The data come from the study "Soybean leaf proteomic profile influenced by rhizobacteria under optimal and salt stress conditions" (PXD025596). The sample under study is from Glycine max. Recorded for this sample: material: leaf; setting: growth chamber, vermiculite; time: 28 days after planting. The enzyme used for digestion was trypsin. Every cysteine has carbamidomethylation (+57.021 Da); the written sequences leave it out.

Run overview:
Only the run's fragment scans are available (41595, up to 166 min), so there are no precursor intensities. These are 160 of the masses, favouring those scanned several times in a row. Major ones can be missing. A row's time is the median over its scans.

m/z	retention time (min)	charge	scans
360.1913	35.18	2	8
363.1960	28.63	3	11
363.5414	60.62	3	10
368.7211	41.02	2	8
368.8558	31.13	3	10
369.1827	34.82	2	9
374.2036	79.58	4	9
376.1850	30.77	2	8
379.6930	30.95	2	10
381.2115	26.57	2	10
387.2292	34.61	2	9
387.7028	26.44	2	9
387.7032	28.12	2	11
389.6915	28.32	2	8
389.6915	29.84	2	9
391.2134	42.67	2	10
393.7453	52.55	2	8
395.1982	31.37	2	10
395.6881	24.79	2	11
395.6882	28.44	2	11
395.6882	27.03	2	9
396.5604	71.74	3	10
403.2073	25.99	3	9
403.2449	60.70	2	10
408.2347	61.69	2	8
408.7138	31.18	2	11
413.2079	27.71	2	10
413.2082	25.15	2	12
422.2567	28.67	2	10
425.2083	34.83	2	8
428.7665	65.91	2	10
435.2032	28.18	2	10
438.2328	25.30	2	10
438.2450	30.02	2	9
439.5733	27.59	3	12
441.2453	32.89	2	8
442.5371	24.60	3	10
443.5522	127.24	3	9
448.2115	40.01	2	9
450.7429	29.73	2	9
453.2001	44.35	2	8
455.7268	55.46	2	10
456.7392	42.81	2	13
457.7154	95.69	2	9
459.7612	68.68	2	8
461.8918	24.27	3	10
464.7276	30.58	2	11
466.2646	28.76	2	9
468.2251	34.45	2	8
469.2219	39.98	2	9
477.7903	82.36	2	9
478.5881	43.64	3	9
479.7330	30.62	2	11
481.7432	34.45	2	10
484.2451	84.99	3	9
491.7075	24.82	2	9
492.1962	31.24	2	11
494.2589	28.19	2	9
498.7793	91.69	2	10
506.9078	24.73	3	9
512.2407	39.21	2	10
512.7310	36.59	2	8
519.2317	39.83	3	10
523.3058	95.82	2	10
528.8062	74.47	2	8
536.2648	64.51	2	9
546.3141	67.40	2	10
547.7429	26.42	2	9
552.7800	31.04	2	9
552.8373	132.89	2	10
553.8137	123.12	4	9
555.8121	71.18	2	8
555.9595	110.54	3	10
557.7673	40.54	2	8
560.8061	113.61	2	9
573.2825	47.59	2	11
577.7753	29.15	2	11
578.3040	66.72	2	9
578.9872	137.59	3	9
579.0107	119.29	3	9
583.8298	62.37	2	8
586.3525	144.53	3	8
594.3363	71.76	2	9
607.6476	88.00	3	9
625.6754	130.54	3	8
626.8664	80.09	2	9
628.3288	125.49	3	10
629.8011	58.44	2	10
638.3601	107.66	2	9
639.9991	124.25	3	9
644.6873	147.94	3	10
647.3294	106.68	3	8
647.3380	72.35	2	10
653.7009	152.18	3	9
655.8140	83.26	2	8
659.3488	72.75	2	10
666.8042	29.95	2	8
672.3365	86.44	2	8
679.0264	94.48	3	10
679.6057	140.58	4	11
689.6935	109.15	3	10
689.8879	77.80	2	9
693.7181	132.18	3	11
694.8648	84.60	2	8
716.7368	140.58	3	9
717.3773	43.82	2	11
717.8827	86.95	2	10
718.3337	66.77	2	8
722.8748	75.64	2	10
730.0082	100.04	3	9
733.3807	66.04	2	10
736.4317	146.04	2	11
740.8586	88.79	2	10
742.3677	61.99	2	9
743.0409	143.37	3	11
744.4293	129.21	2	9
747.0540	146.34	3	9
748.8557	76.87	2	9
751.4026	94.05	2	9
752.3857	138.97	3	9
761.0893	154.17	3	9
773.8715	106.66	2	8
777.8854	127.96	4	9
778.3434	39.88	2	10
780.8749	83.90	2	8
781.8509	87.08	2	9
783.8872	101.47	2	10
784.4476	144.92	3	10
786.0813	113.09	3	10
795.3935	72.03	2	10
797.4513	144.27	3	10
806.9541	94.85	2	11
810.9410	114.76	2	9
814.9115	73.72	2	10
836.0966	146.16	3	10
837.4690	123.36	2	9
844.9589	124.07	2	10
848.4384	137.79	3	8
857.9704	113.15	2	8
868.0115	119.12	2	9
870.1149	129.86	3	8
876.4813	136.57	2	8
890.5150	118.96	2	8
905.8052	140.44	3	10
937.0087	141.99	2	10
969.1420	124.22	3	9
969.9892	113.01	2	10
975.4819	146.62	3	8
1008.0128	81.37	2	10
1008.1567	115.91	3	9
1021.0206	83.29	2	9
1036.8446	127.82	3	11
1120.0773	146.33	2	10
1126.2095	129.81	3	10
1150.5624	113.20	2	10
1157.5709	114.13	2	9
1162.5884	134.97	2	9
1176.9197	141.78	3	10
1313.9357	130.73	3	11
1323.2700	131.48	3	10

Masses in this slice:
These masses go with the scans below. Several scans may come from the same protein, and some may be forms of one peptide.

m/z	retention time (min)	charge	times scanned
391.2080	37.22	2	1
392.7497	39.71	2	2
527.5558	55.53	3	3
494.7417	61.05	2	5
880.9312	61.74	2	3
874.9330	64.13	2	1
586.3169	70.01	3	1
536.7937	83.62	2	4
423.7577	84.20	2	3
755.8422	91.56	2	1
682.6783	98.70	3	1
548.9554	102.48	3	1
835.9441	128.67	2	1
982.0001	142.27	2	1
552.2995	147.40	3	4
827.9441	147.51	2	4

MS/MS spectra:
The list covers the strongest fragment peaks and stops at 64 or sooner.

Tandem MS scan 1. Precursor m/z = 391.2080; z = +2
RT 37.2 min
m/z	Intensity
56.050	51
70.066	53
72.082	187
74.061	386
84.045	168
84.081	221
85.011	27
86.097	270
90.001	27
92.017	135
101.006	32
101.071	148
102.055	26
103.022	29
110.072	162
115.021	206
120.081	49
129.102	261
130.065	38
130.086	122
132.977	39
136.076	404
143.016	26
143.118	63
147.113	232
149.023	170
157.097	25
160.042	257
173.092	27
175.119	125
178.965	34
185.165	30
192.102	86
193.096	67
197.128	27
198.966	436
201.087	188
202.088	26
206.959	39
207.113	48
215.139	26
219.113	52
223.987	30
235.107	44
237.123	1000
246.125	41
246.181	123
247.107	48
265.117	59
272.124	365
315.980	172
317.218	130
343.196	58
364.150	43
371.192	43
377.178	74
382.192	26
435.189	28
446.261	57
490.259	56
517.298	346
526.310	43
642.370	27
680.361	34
Leading candidate: TYAEAVK
Estimated confidence: near certain
Alternatives: none found
From: UDP-glucuronate decarboxylase (LOC100811095, I1LKW7)
Matched peaks: 147.113 -> y1+; 246.181 -> y2+; 317.218 -> y3+; 446.261 -> y4+; 517.298 -> y5+; 680.361 -> y6+; 265.117 -> b2+; 129.102 -> y1-H2O+; 130.086 -> y1-NH3+; 247.107 -> b2-H2O+; 74.061 -> a1+; 237.123 -> a2+; 272.124 -> int. AEA; 364.150 -> int. YAE; 371.192 -> int. AEAV; 435.189 -> int. YAEA; 72.082 -> immonium V; 84.045 -> immonium E-H2O; 84.081 -> immonium K-NH3; 102.055 -> immonium E; 136.076 -> immonium Y

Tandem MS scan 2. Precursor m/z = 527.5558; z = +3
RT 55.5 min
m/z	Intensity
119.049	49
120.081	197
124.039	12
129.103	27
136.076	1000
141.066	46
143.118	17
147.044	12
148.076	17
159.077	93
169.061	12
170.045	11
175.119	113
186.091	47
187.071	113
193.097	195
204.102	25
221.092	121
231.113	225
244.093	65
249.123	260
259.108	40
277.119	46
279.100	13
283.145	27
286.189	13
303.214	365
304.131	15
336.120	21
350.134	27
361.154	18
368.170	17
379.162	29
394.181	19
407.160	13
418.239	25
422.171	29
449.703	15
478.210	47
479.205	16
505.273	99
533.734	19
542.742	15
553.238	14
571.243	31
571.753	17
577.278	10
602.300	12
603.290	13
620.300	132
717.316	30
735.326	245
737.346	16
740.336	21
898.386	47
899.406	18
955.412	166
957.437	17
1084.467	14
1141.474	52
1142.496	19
Leading candidate: EFYGEGYDDSDKR
Estimated confidence: near certain
Alternatives: none found
From: UDP-glucuronate decarboxylase (LOC100811095, I1LKW7)
Matched peaks: 175.119 -> y1+; 303.214 -> y2+; 418.239 -> y3+; 505.273 -> y4+; 620.300 -> y5+; 735.326 -> y6+; 368.170 -> y6++; 898.386 -> y7+; 449.703 -> y7++; 955.412 -> y8+; 478.210 -> y8++; 1141.474 -> y10+; 571.243 -> y10++; 277.119 -> b2+; 286.189 -> y2-NH3+; 717.316 -> y6-H2O+; 259.108 -> b2-H2O+; 422.171 -> b3-H2O+; 249.123 -> a2+; 159.077 -> int. GE-CO; 169.061 -> int. GE-H2O; 187.071 -> int. GE; 193.097 -> int. YG-CO; 221.092 -> int. YG; 244.093 -> int. GEG; 279.100 -> int. YD; 336.120 -> int. GYD; 350.134 -> int. YGE; 120.081 -> immonium F; 136.076 -> immonium Y

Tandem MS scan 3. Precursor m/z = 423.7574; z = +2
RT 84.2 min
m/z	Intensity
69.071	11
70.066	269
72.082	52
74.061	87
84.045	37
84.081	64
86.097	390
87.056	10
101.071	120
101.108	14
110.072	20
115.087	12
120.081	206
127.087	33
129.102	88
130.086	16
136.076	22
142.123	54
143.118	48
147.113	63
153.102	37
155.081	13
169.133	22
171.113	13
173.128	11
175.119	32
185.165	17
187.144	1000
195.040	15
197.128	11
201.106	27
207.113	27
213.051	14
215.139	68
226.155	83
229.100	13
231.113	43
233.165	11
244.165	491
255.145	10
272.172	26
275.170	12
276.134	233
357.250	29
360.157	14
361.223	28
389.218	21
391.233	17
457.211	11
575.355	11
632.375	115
Leading candidate: TIGAFLPK
Estimated confidence: near certain
Alternatives: none found
From: UDP-glucuronate decarboxylase (LOC100811095, I1LKW7)
Matched peaks: 147.113 -> y1+; 244.165 -> y2+; 357.250 -> y3+; 575.355 -> y5+; 632.375 -> y6+; 215.139 -> b2+; 129.102 -> y1-H2O+; 130.086 -> y1-NH3+; 226.155 -> y2-H2O+; 197.128 -> b2-H2O+; 74.061 -> a1+; 187.144 -> a2+; 143.118 -> int. IG-CO; 171.113 -> int. IG; 276.134 -> int. GAF; 389.218 -> int. IGAF; 70.066 -> immonium P; 84.081 -> immonium K-NH3; 86.097 -> immonium L/I; 101.108 -> immonium K; 120.081 -> immonium F

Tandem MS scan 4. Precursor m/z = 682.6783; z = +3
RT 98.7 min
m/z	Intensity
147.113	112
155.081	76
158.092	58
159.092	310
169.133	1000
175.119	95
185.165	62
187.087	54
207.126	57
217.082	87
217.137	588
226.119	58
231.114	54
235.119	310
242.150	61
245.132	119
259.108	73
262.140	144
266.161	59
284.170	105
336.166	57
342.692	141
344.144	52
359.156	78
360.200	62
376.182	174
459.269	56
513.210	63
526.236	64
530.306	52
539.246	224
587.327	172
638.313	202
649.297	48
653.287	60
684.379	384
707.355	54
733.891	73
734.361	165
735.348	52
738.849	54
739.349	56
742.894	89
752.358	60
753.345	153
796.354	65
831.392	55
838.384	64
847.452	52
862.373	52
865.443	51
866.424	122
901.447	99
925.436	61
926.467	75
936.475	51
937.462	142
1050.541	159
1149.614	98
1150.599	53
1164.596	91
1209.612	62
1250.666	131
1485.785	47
Leading candidate: LMSETPHTVLALDVYNDK
Estimated confidence: near certain
Alternatives: none found
From: a variant or close relative of UDP-glucuronate decarboxylase (LOC100811095, I1LKW7)
Matched peaks: 147.113 -> y1+; 262.140 -> y2+; 376.182 -> y3+; 539.246 -> y4+; 638.313 -> y5+; 753.345 -> y6+; 866.424 -> y7+; 937.462 -> y8+; 1050.541 -> y9+; 1149.614 -> y10+; 1250.666 -> y11+; 742.894 -> y13++; 901.447 -> y16++; 245.132 -> b2+; 359.156 -> y3-NH3+; 733.891 -> y13-H2O++; 217.137 -> a2+; 336.166 -> int. TPH

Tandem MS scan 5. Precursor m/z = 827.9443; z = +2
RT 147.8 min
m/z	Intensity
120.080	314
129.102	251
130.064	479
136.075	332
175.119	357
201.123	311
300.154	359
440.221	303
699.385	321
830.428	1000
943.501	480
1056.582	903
Leading candidate: DAIEAVLLMIENPAR
Estimated confidence: very likely
Alternatives: none found
From: UDP-glucuronate decarboxylase (LOC100811095, I1LKW7)
Matched peaks: 175.119 -> y1+; 699.385 -> y6+; 830.428 -> y7+; 943.501 -> y8+; 1056.582 -> y9+; 300.154 -> b3+; 440.221 -> y4-NH3+

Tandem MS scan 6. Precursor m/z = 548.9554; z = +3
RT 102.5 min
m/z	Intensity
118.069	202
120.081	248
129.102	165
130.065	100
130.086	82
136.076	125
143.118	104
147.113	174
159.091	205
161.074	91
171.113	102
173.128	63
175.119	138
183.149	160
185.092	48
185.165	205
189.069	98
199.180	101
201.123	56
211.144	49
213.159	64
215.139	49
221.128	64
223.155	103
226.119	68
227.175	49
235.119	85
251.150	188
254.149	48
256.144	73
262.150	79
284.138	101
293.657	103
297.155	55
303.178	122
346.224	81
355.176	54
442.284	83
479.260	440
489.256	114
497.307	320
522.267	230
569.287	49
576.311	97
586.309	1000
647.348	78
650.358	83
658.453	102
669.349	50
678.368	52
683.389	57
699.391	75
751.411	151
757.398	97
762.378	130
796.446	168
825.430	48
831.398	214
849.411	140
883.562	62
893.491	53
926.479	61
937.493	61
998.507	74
Leading candidate: HLLDPADSPLPWAGR
Estimated confidence: near certain
Alternatives: none found
From: UDP-glucuronate decarboxylase (LOC100811095, I1LKW7)
Matched peaks: 175.119 -> y1+; 303.178 -> y3+; 489.256 -> y4+; 586.309 -> y5+; 293.657 -> y5++; 699.391 -> y6+; 796.446 -> y7+; 998.507 -> y9+; 251.150 -> b2+; 479.260 -> b4+; 576.311 -> b5+; 647.348 -> b6+; 762.378 -> b7+; 849.411 -> b8+; 569.287 -> y5-NH3+; 346.224 -> b3-H2O+; 831.398 -> b8-H2O+; 223.155 -> a2+; 183.149 -> int. PL-CO; 185.092 -> int. SP; 199.180 -> int. LL-CO; 211.144 -> int. PL; 227.175 -> int. LL; 256.144 -> int. PW-CO; 284.138 -> int. PW; 355.176 -> int. PWA; 159.091 -> immonium W

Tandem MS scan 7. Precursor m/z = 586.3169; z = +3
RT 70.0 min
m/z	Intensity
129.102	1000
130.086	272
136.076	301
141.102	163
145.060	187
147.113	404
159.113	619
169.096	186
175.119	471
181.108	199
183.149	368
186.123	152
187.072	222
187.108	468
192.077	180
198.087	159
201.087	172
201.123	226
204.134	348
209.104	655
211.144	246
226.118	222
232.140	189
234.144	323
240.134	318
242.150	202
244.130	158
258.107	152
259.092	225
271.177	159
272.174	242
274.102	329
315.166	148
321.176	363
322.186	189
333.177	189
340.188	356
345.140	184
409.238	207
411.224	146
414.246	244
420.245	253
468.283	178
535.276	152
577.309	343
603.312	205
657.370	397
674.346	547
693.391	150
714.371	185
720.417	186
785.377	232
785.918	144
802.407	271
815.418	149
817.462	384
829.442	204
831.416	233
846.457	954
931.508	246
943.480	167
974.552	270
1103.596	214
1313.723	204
Leading candidate: VSGEAPLEKPTIDVSSK
Estimated confidence: near certain
Alternatives: none found
From: a variant or close relative of UDP-glucuronate decarboxylase (LOC100811095, I1LKW7)
Matched peaks: 147.113 -> y1+; 234.144 -> y2+; 321.176 -> y3+; 420.245 -> y4+; 535.276 -> y5+; 846.457 -> y8+; 974.552 -> y9+; 1103.596 -> y10+; 1313.723 -> y12+; 657.370 -> y12++; 785.918 -> y15++; 829.442 -> y16++; 187.108 -> b2+; 244.130 -> b3+; 129.102 -> y1-H2O+; 130.086 -> y1-NH3+; 169.096 -> b2-H2O+; 226.118 -> b3-H2O+; 159.113 -> a2+; 258.107 -> int. GEA; 274.102 -> int. SGE; 340.188 -> int. PLE; 345.140 -> int. SGEA; 411.224 -> int. EAPL; 468.283 -> int. PLEK

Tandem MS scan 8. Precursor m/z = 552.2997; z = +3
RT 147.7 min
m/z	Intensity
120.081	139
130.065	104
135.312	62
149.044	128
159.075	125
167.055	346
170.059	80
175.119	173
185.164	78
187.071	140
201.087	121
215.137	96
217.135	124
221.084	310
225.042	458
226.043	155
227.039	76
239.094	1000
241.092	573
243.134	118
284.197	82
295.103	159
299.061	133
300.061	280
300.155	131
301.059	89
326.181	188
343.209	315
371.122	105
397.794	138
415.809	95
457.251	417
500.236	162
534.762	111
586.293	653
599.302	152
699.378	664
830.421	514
Same neutral mass as scan 5, at another charge and at about the same time. The peaks in common include that scan's b3+, y1+, y6+ and y7+.
Leading candidate: DAIEAVLLMIENPAR
Estimated confidence: near certain
Alternatives: none found
From: UDP-glucuronate decarboxylase (LOC100811095, I1LKW7)
Matched peaks: 175.119 -> y1+; 343.209 -> y3+; 457.251 -> y4+; 586.293 -> y5+; 699.378 -> y6+; 830.421 -> y7+; 187.071 -> b2+; 300.155 -> b3+; 500.236 -> b5+; 599.302 -> b6+; 326.181 -> y3-NH3+; 159.075 -> a2+; 201.087 -> int. EA; 215.137 -> int. IE-CO; 243.134 -> int. IE; 284.197 -> int. AVL

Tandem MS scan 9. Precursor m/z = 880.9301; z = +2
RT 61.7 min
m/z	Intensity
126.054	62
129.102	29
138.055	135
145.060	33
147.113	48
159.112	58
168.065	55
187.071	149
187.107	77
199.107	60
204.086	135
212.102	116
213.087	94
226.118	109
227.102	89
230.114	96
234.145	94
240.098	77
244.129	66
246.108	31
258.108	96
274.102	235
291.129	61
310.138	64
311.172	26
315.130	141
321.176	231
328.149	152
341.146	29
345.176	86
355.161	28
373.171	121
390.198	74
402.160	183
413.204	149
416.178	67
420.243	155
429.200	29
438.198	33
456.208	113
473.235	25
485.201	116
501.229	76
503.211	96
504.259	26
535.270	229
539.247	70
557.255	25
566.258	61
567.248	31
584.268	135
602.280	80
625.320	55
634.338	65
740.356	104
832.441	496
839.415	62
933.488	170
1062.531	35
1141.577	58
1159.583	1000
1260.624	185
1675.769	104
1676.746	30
Leading candidate: VSGEQTPETPTVDVSSK
Estimated confidence: near certain
Alternatives: none found
From: a variant or close relative of UDP-glucuronate decarboxylase (LOC100811095, I1LKW7)
Matched peaks: 147.113 -> y1+; 234.145 -> y2+; 321.176 -> y3+; 420.243 -> y4+; 535.270 -> y5+; 634.338 -> y6+; 832.441 -> y8+; 933.488 -> y9+; 1062.531 -> y10+; 1159.583 -> y11+; 1260.624 -> y12+; 187.107 -> b2+; 244.129 -> b3+; 373.171 -> b4+; 501.229 -> b5+; 602.280 -> b6+; 129.102 -> y1-H2O+; 1141.577 -> y11-H2O+; 226.118 -> b3-H2O+; 355.161 -> b4-H2O+; 584.268 -> b6-H2O+; 159.112 -> a2+; 345.176 -> a4+; 473.235 -> a5+; 145.060 -> int. SG; 187.071 -> int. GE; 199.107 -> int. TP; 212.102 -> int. QT-H2O; 227.102 -> int. PE; 230.114 -> int. QT; 240.098 -> int. EQ-H2O; 258.108 -> int. EQ; 274.102 -> int. SGE; 310.138 -> int. TPE-H2O; 315.130 -> int. GEQ; 328.149 -> int. TPE; 402.160 -> int. SGEQ; 413.204 -> int. PTVD; 416.178 -> int. GEQT; 429.200 -> int. TPET; 456.208 -> int. EQTP; 625.320 -> int. PETPTV

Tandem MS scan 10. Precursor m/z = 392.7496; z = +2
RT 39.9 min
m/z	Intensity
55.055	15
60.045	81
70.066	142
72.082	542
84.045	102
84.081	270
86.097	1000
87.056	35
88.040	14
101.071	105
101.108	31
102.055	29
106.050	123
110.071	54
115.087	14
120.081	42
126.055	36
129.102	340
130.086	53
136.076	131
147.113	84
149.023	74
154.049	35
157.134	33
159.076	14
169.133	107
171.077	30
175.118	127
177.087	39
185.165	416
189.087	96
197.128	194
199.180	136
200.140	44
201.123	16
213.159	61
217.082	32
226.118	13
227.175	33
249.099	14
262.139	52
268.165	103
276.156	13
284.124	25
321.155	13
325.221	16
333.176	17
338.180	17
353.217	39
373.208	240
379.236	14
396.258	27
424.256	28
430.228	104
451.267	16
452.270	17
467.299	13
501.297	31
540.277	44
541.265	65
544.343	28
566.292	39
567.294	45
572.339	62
Leading candidate: VIAKPVAS
Estimated confidence: near certain
Alternatives: none found
From: a variant or close relative of UDP-glucuronate decarboxylase (LOC100811095, I1LKW7)
Matched peaks: 106.050 -> y1+; 177.087 -> y2+; 276.156 -> y3+; 373.208 -> y4+; 501.297 -> y5+; 572.339 -> y6+; 213.159 -> b2+; 88.040 -> y1-H2O+; 159.076 -> y2-H2O+; 185.165 -> a2+; 169.133 -> int. PV-CO; 197.128 -> int. PV; 200.140 -> int. AK; 268.165 -> int. PVA; 325.221 -> int. KPV; 396.258 -> int. AKPV; 60.045 -> immonium S; 70.066 -> immonium P; 72.082 -> immonium V; 84.081 -> immonium K-NH3; 86.097 -> immonium L/I; 101.108 -> immonium K

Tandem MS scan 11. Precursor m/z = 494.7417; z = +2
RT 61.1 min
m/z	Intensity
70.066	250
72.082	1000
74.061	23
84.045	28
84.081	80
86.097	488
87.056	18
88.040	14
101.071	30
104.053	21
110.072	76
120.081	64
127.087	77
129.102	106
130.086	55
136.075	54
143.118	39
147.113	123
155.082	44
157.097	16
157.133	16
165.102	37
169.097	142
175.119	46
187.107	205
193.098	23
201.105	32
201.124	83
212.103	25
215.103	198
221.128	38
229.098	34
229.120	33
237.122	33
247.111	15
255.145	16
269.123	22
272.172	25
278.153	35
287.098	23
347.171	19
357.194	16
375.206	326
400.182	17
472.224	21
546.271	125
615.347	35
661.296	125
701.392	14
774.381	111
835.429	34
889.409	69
Leading candidate: VDLDGNPMK
Estimated confidence: near certain
Alternatives: none found
From: a variant or close relative of UDP-glucuronate decarboxylase (LOC100811095, I1LKW7)
Matched peaks: 147.113 -> y1+; 278.153 -> y2+; 375.206 -> y3+; 546.271 -> y5+; 661.296 -> y6+; 774.381 -> y7+; 889.409 -> y8+; 215.103 -> b2+; 129.102 -> y1-H2O+; 130.086 -> y1-NH3+; 357.194 -> y3-H2O+; 472.224 -> y4-NH3+; 187.107 -> a2+; 201.124 -> int. DL-CO; 212.103 -> int. NP; 229.120 -> int. DL; 269.123 -> int. GNP; 287.098 -> int. DGN; 400.182 -> int. LDGN; 70.066 -> immonium P; 72.082 -> immonium V; 84.081 -> immonium K-NH3; 86.097 -> immonium L/I; 87.056 -> immonium N; 88.040 -> immonium D; 104.053 -> immonium M

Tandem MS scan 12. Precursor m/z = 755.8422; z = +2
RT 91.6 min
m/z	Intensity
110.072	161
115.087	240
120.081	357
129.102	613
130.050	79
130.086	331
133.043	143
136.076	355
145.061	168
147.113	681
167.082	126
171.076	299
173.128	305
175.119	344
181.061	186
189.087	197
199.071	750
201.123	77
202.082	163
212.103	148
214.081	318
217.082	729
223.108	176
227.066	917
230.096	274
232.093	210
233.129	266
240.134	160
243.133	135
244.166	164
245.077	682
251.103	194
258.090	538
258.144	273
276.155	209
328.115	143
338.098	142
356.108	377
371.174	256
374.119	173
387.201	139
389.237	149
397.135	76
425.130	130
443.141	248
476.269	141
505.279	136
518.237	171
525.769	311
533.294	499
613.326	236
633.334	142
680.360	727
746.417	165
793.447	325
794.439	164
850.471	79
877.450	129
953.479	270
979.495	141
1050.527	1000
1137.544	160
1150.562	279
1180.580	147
Leading candidate: EDESPCIFGSIEK
Estimated confidence: near certain
Alternatives: none found
From: UDP-glucuronate decarboxylase (LOC100811095, I1LKW7)
Matched peaks: 147.113 -> y1+; 276.155 -> y2+; 389.237 -> y3+; 476.269 -> y4+; 533.294 -> y5+; 680.360 -> y6+; 793.447 -> y7+; 953.479 -> y8+; 1050.527 -> y9+; 525.769 -> y9++; 1137.544 -> y10+; 245.077 -> b2+; 374.119 -> b3+; 129.102 -> y1-H2O+; 130.086 -> y1-NH3+; 258.144 -> y2-H2O+; 227.066 -> b2-H2O+; 356.108 -> b3-H2O+; 443.141 -> b4-H2O+; 217.082 -> a2+; 145.061 -> int. GS; 173.128 -> int. SI-CO; 201.123 -> int. SI; 230.096 -> int. PC-CO; 243.133 -> int. IE; 258.090 -> int. PC; 371.174 -> int. PCI; 120.081 -> immonium F; 133.043 -> immonium C(cam)

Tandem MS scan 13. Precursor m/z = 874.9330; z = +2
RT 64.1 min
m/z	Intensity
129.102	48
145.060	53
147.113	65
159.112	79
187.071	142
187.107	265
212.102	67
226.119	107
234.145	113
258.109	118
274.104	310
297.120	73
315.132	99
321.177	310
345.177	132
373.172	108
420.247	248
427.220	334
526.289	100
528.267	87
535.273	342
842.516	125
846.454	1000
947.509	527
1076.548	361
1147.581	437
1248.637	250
Leading candidate: VSGEQTAETPTIDVSSK
Estimated confidence: near certain
Alternatives: none found
From: UDP-glucuronate decarboxylase (LOC100811095, I1LKW7)
Matched peaks: 147.113 -> y1+; 234.145 -> y2+; 321.177 -> y3+; 420.247 -> y4+; 535.273 -> y5+; 846.454 -> y8+; 947.509 -> y9+; 1076.548 -> y10+; 1147.581 -> y11+; 1248.637 -> y12+; 187.107 -> b2+; 373.172 -> b4+; 129.102 -> y1-H2O+; 226.119 -> b3-H2O+; 159.112 -> a2+; 345.177 -> a4+; 145.060 -> int. SG; 187.071 -> int. GE; 258.109 -> int. EQ; 274.104 -> int. SGE; 297.120 -> int. GEQ-H2O; 315.132 -> int. GEQ; 427.220 -> int. PTID; 526.289 -> int. PTIDV

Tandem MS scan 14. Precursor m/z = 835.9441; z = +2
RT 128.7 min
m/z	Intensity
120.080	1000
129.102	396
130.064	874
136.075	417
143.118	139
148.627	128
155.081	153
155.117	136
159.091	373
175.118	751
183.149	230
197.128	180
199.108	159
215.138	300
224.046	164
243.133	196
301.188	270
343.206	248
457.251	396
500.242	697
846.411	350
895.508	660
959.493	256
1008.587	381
Relative to scan 8, the neutral mass is about 16.00 Da heavier. Recurring here: that scan's y1+, y3+ and y4+. Moved by the same mass: that scan's y7+ to 846.411.
Leading candidate: DAIEAVLLM[Oxidation]IENPAR
Estimated confidence: very likely
Alternatives: none found
From: UDP-glucuronate decarboxylase (LOC100811095, I1LKW7)
Matched peaks: 175.118 -> y1+; 343.206 -> y3+; 457.251 -> y4+; 846.411 -> y7+; 959.493 -> y8+

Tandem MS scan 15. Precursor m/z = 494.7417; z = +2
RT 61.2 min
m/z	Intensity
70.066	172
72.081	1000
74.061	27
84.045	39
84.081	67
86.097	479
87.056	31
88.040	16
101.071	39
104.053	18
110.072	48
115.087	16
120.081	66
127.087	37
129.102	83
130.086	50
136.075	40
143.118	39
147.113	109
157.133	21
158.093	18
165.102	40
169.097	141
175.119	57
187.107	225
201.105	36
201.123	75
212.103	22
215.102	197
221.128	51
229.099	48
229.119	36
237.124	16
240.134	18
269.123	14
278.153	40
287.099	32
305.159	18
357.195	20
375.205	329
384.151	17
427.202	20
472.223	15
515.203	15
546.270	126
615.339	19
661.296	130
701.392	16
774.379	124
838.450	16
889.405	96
Same precursor as scan 11 and at about the same time. Recurring here: that scan's b2+, y1+, y2+, y3+, y5+, y6+, y7+ and y8+.
Leading candidate: VDLDGNPMK
Estimated confidence: near certain
Alternatives: none found
From: a variant or close relative of UDP-glucuronate decarboxylase (LOC100811095, I1LKW7)
Matched peaks: 147.113 -> y1+; 278.153 -> y2+; 375.205 -> y3+; 546.270 -> y5+; 661.296 -> y6+; 774.379 -> y7+; 889.405 -> y8+; 215.102 -> b2+; 129.102 -> y1-H2O+; 130.086 -> y1-NH3+; 357.195 -> y3-H2O+; 472.223 -> y4-NH3+; 187.107 -> a2+; 201.105 -> int. PM-CO; 201.123 -> int. DL-CO; 212.103 -> int. NP; 229.099 -> int. PM; 229.119 -> int. DL; 269.123 -> int. GNP; 287.099 -> int. DGN; 384.151 -> int. DGNP; 70.066 -> immonium P; 72.081 -> immonium V; 84.081 -> immonium K-NH3; 86.097 -> immonium L/I; 87.056 -> immonium N; 88.040 -> immonium D; 104.053 -> immonium M

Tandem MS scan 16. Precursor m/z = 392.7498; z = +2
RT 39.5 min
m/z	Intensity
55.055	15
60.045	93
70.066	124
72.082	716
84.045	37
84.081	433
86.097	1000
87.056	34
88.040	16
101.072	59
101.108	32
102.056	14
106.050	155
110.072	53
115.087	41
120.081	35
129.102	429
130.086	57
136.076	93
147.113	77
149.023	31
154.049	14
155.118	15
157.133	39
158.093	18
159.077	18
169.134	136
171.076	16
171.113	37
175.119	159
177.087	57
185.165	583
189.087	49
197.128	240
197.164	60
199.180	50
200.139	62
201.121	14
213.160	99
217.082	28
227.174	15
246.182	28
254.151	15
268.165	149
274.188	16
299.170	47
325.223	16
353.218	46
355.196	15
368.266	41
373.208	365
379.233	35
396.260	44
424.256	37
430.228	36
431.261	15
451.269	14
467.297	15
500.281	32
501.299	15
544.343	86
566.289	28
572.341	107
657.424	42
Same precursor as scan 10 and at about the same time. Recurring here: scan 10's b2+, y1+, y2+, y4+, y5+ and y6+.
Leading candidate: VIAKPVAS
Estimated confidence: very likely
Alternatives: none found
From: a variant or close relative of UDP-glucuronate decarboxylase (LOC100811095, I1LKW7)
Matched peaks: 106.050 -> y1+; 177.087 -> y2+; 373.208 -> y4+; 501.299 -> y5+; 572.341 -> y6+; 213.160 -> b2+; 88.040 -> y1-H2O+; 159.077 -> y2-H2O+; 355.196 -> y4-H2O+; 185.165 -> a2+; 169.134 -> int. PV-CO; 171.113 -> int. VA; 197.128 -> int. PV; 200.139 -> int. AK; 268.165 -> int. PVA; 325.223 -> int. KPV; 396.260 -> int. AKPV; 60.045 -> immonium S; 70.066 -> immonium P; 72.082 -> immonium V; 84.081 -> immonium K-NH3; 86.097 -> immonium L/I; 101.108 -> immonium K

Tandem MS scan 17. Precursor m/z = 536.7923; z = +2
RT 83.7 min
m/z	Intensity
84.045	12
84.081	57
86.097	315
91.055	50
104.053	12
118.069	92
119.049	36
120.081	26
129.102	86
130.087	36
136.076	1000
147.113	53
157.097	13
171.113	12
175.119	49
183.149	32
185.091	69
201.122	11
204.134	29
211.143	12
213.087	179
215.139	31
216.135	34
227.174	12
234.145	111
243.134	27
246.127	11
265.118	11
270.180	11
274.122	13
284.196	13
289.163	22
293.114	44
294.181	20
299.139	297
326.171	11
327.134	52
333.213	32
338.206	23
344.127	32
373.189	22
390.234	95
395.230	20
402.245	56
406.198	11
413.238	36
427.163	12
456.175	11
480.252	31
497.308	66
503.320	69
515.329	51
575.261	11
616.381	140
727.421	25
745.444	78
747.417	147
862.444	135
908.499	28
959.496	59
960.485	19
Leading candidate: IPDMTIINR
Estimated confidence: near certain
Alternatives: none found
From: a variant or close relative of UDP-glucuronate decarboxylase (LOC100811095, I1LKW7)
Matched peaks: 175.119 -> y1+; 289.163 -> y2+; 402.245 -> y3+; 515.329 -> y4+; 616.381 -> y5+; 747.417 -> y6+; 862.444 -> y7+; 959.496 -> y8+; 480.252 -> y8++; 211.143 -> b2+; 326.171 -> b3+; 183.149 -> a2+; 344.127 -> int. PDM; 86.097 -> immonium L/I; 104.053 -> immonium M

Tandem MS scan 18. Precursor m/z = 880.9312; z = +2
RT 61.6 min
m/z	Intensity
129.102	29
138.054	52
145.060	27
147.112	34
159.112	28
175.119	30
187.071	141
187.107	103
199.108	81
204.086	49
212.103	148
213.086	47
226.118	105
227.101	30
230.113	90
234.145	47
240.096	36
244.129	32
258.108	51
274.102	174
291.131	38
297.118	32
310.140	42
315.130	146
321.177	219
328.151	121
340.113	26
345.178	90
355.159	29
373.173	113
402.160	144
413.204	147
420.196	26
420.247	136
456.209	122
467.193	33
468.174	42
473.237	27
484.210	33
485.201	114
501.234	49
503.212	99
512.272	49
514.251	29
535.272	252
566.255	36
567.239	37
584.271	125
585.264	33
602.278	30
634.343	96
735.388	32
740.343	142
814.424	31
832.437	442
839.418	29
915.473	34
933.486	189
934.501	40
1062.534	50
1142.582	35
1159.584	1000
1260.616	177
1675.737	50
Same precursor as scan 9 and at about the same time. The peaks in common include scan 9's y4+, y5+, y6+, y8+, y9+, y10+, y11+ and y12+.
Leading candidate: VSGEQTPETPTVDVSSK
Estimated confidence: near certain
Alternatives: none found
From: a variant or close relative of UDP-glucuronate decarboxylase (LOC100811095, I1LKW7)
Matched peaks: 147.112 -> y1+; 234.145 -> y2+; 321.177 -> y3+; 420.247 -> y4+; 535.272 -> y5+; 634.343 -> y6+; 735.388 -> y7+; 832.437 -> y8+; 933.486 -> y9+; 1062.534 -> y10+; 1159.584 -> y11+; 1260.616 -> y12+; 187.107 -> b2+; 244.129 -> b3+; 373.173 -> b4+; 501.234 -> b5+; 602.278 -> b6+; 129.102 -> y1-H2O+; 814.424 -> y8-H2O+; 915.473 -> y9-H2O+; 226.118 -> b3-H2O+; 355.159 -> b4-H2O+; 484.210 -> b5-NH3+; 584.271 -> b6-H2O+; 159.112 -> a2+; 345.178 -> a4+; 473.237 -> a5+; 145.060 -> int. SG; 187.071 -> int. GE; 199.108 -> int. TP; 212.103 -> int. QT-H2O; 227.101 -> int. PE; 230.113 -> int. QT; 240.096 -> int. EQ-H2O; 258.108 -> int. EQ; 274.102 -> int. SGE; 297.118 -> int. GEQ-H2O; 310.140 -> int. TPE-H2O; 315.130 -> int. GEQ; 328.151 -> int. TPE; 402.160 -> int. SGEQ; 413.204 -> int. PTVD; 456.209 -> int. EQTP; 512.272 -> int. PTVDV

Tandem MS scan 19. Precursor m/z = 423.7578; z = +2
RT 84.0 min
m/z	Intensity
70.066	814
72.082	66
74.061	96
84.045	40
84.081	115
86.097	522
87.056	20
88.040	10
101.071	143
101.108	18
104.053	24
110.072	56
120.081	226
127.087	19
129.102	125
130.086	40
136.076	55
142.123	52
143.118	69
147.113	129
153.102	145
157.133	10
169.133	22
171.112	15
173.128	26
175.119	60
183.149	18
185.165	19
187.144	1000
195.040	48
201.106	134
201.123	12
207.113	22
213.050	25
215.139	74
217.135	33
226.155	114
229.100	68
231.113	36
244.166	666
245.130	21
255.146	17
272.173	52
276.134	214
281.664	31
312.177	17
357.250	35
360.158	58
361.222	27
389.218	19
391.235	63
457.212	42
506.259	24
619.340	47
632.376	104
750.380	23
The same precursor as scan 3 and at about the same time. Shared peaks include scan 3's b2+, y1+, y2+, y3+ and y6+.
Leading candidate: TIGAFLPK
Estimated confidence: very likely
Alternatives: none found
From: UDP-glucuronate decarboxylase (LOC100811095, I1LKW7)
Matched peaks: 147.113 -> y1+; 244.166 -> y2+; 357.250 -> y3+; 632.376 -> y6+; 215.139 -> b2+; 129.102 -> y1-H2O+; 130.086 -> y1-NH3+; 226.155 -> y2-H2O+; 74.061 -> a1+; 187.144 -> a2+; 143.118 -> int. IG-CO; 171.112 -> int. IG; 276.134 -> int. GAF; 389.218 -> int. IGAF; 70.066 -> immonium P; 84.081 -> immonium K-NH3; 86.097 -> immonium L/I; 101.108 -> immonium K; 120.081 -> immonium F

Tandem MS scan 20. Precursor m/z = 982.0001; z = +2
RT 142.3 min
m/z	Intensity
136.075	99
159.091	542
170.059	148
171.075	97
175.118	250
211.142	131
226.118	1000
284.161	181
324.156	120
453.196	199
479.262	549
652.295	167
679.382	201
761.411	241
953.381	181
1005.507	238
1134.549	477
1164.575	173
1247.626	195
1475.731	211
Leading candidate: TSLWDLLESTLTYQHR
Estimated confidence: very likely
Alternatives: none found
From: UDP-glucuronate decarboxylase (LOC100811095, I1LKW7)
Matched peaks: 175.118 -> y1+; 1005.507 -> y8+; 1134.549 -> y9+; 1247.626 -> y10+; 1475.731 -> y12+; 171.075 -> b2-H2O+; 284.161 -> b3-H2O+; 136.075 -> immonium Y; 159.091 -> immonium W

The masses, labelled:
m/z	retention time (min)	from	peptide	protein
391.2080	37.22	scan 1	TYAEAVK	UDP-glucuronate decarboxylase (I1LKW7)
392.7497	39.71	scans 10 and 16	VIAKPVAS	a variant or close relative of UDP-glucuronate decarboxylase (I1LKW7)
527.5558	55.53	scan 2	EFYGEGYDDSDKR	UDP-glucuronate decarboxylase (I1LKW7)
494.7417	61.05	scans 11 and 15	VDLDGNPMK	a variant or close relative of UDP-glucuronate decarboxylase (I1LKW7)
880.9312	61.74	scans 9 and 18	VSGEQTPETPTVDVSSK	a variant or close relative of UDP-glucuronate decarboxylase (I1LKW7)
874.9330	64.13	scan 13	VSGEQTAETPTIDVSSK	UDP-glucuronate decarboxylase (I1LKW7)
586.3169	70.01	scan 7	VSGEAPLEKPTIDVSSK	a variant or close relative of UDP-glucuronate decarboxylase (I1LKW7)
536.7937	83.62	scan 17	IPDMTIINR	a variant or close relative of UDP-glucuronate decarboxylase (I1LKW7)
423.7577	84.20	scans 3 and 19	TIGAFLPK	UDP-glucuronate decarboxylase (I1LKW7)
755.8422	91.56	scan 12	EDESPCIFGSIEK	UDP-glucuronate decarboxylase (I1LKW7)
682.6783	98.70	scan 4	LMSETPHTVLALDVYNDK	a variant or close relative of UDP-glucuronate decarboxylase (I1LKW7)
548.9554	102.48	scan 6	HLLDPADSPLPWAGR	UDP-glucuronate decarboxylase (I1LKW7)
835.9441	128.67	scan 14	DAIEAVLLM[Oxidation]IENPAR	UDP-glucuronate decarboxylase (I1LKW7)
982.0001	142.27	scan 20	TSLWDLLESTLTYQHR	UDP-glucuronate decarboxylase (I1LKW7)
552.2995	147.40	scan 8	DAIEAVLLMIENPAR	UDP-glucuronate decarboxylase (I1LKW7)
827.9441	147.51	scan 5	DAIEAVLLMIENPAR	UDP-glucuronate decarboxylase (I1LKW7)

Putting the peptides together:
- Scans 1, 2, 3, 4, 5, 6, 7, 8, 9, 10, 11, 12, 13, 14, 15, 16, 17, 18, 19 and 20: 14 peptides of UDP-glucuronate decarboxylase (LOC100811095, I1LKW7) or of its close relatives.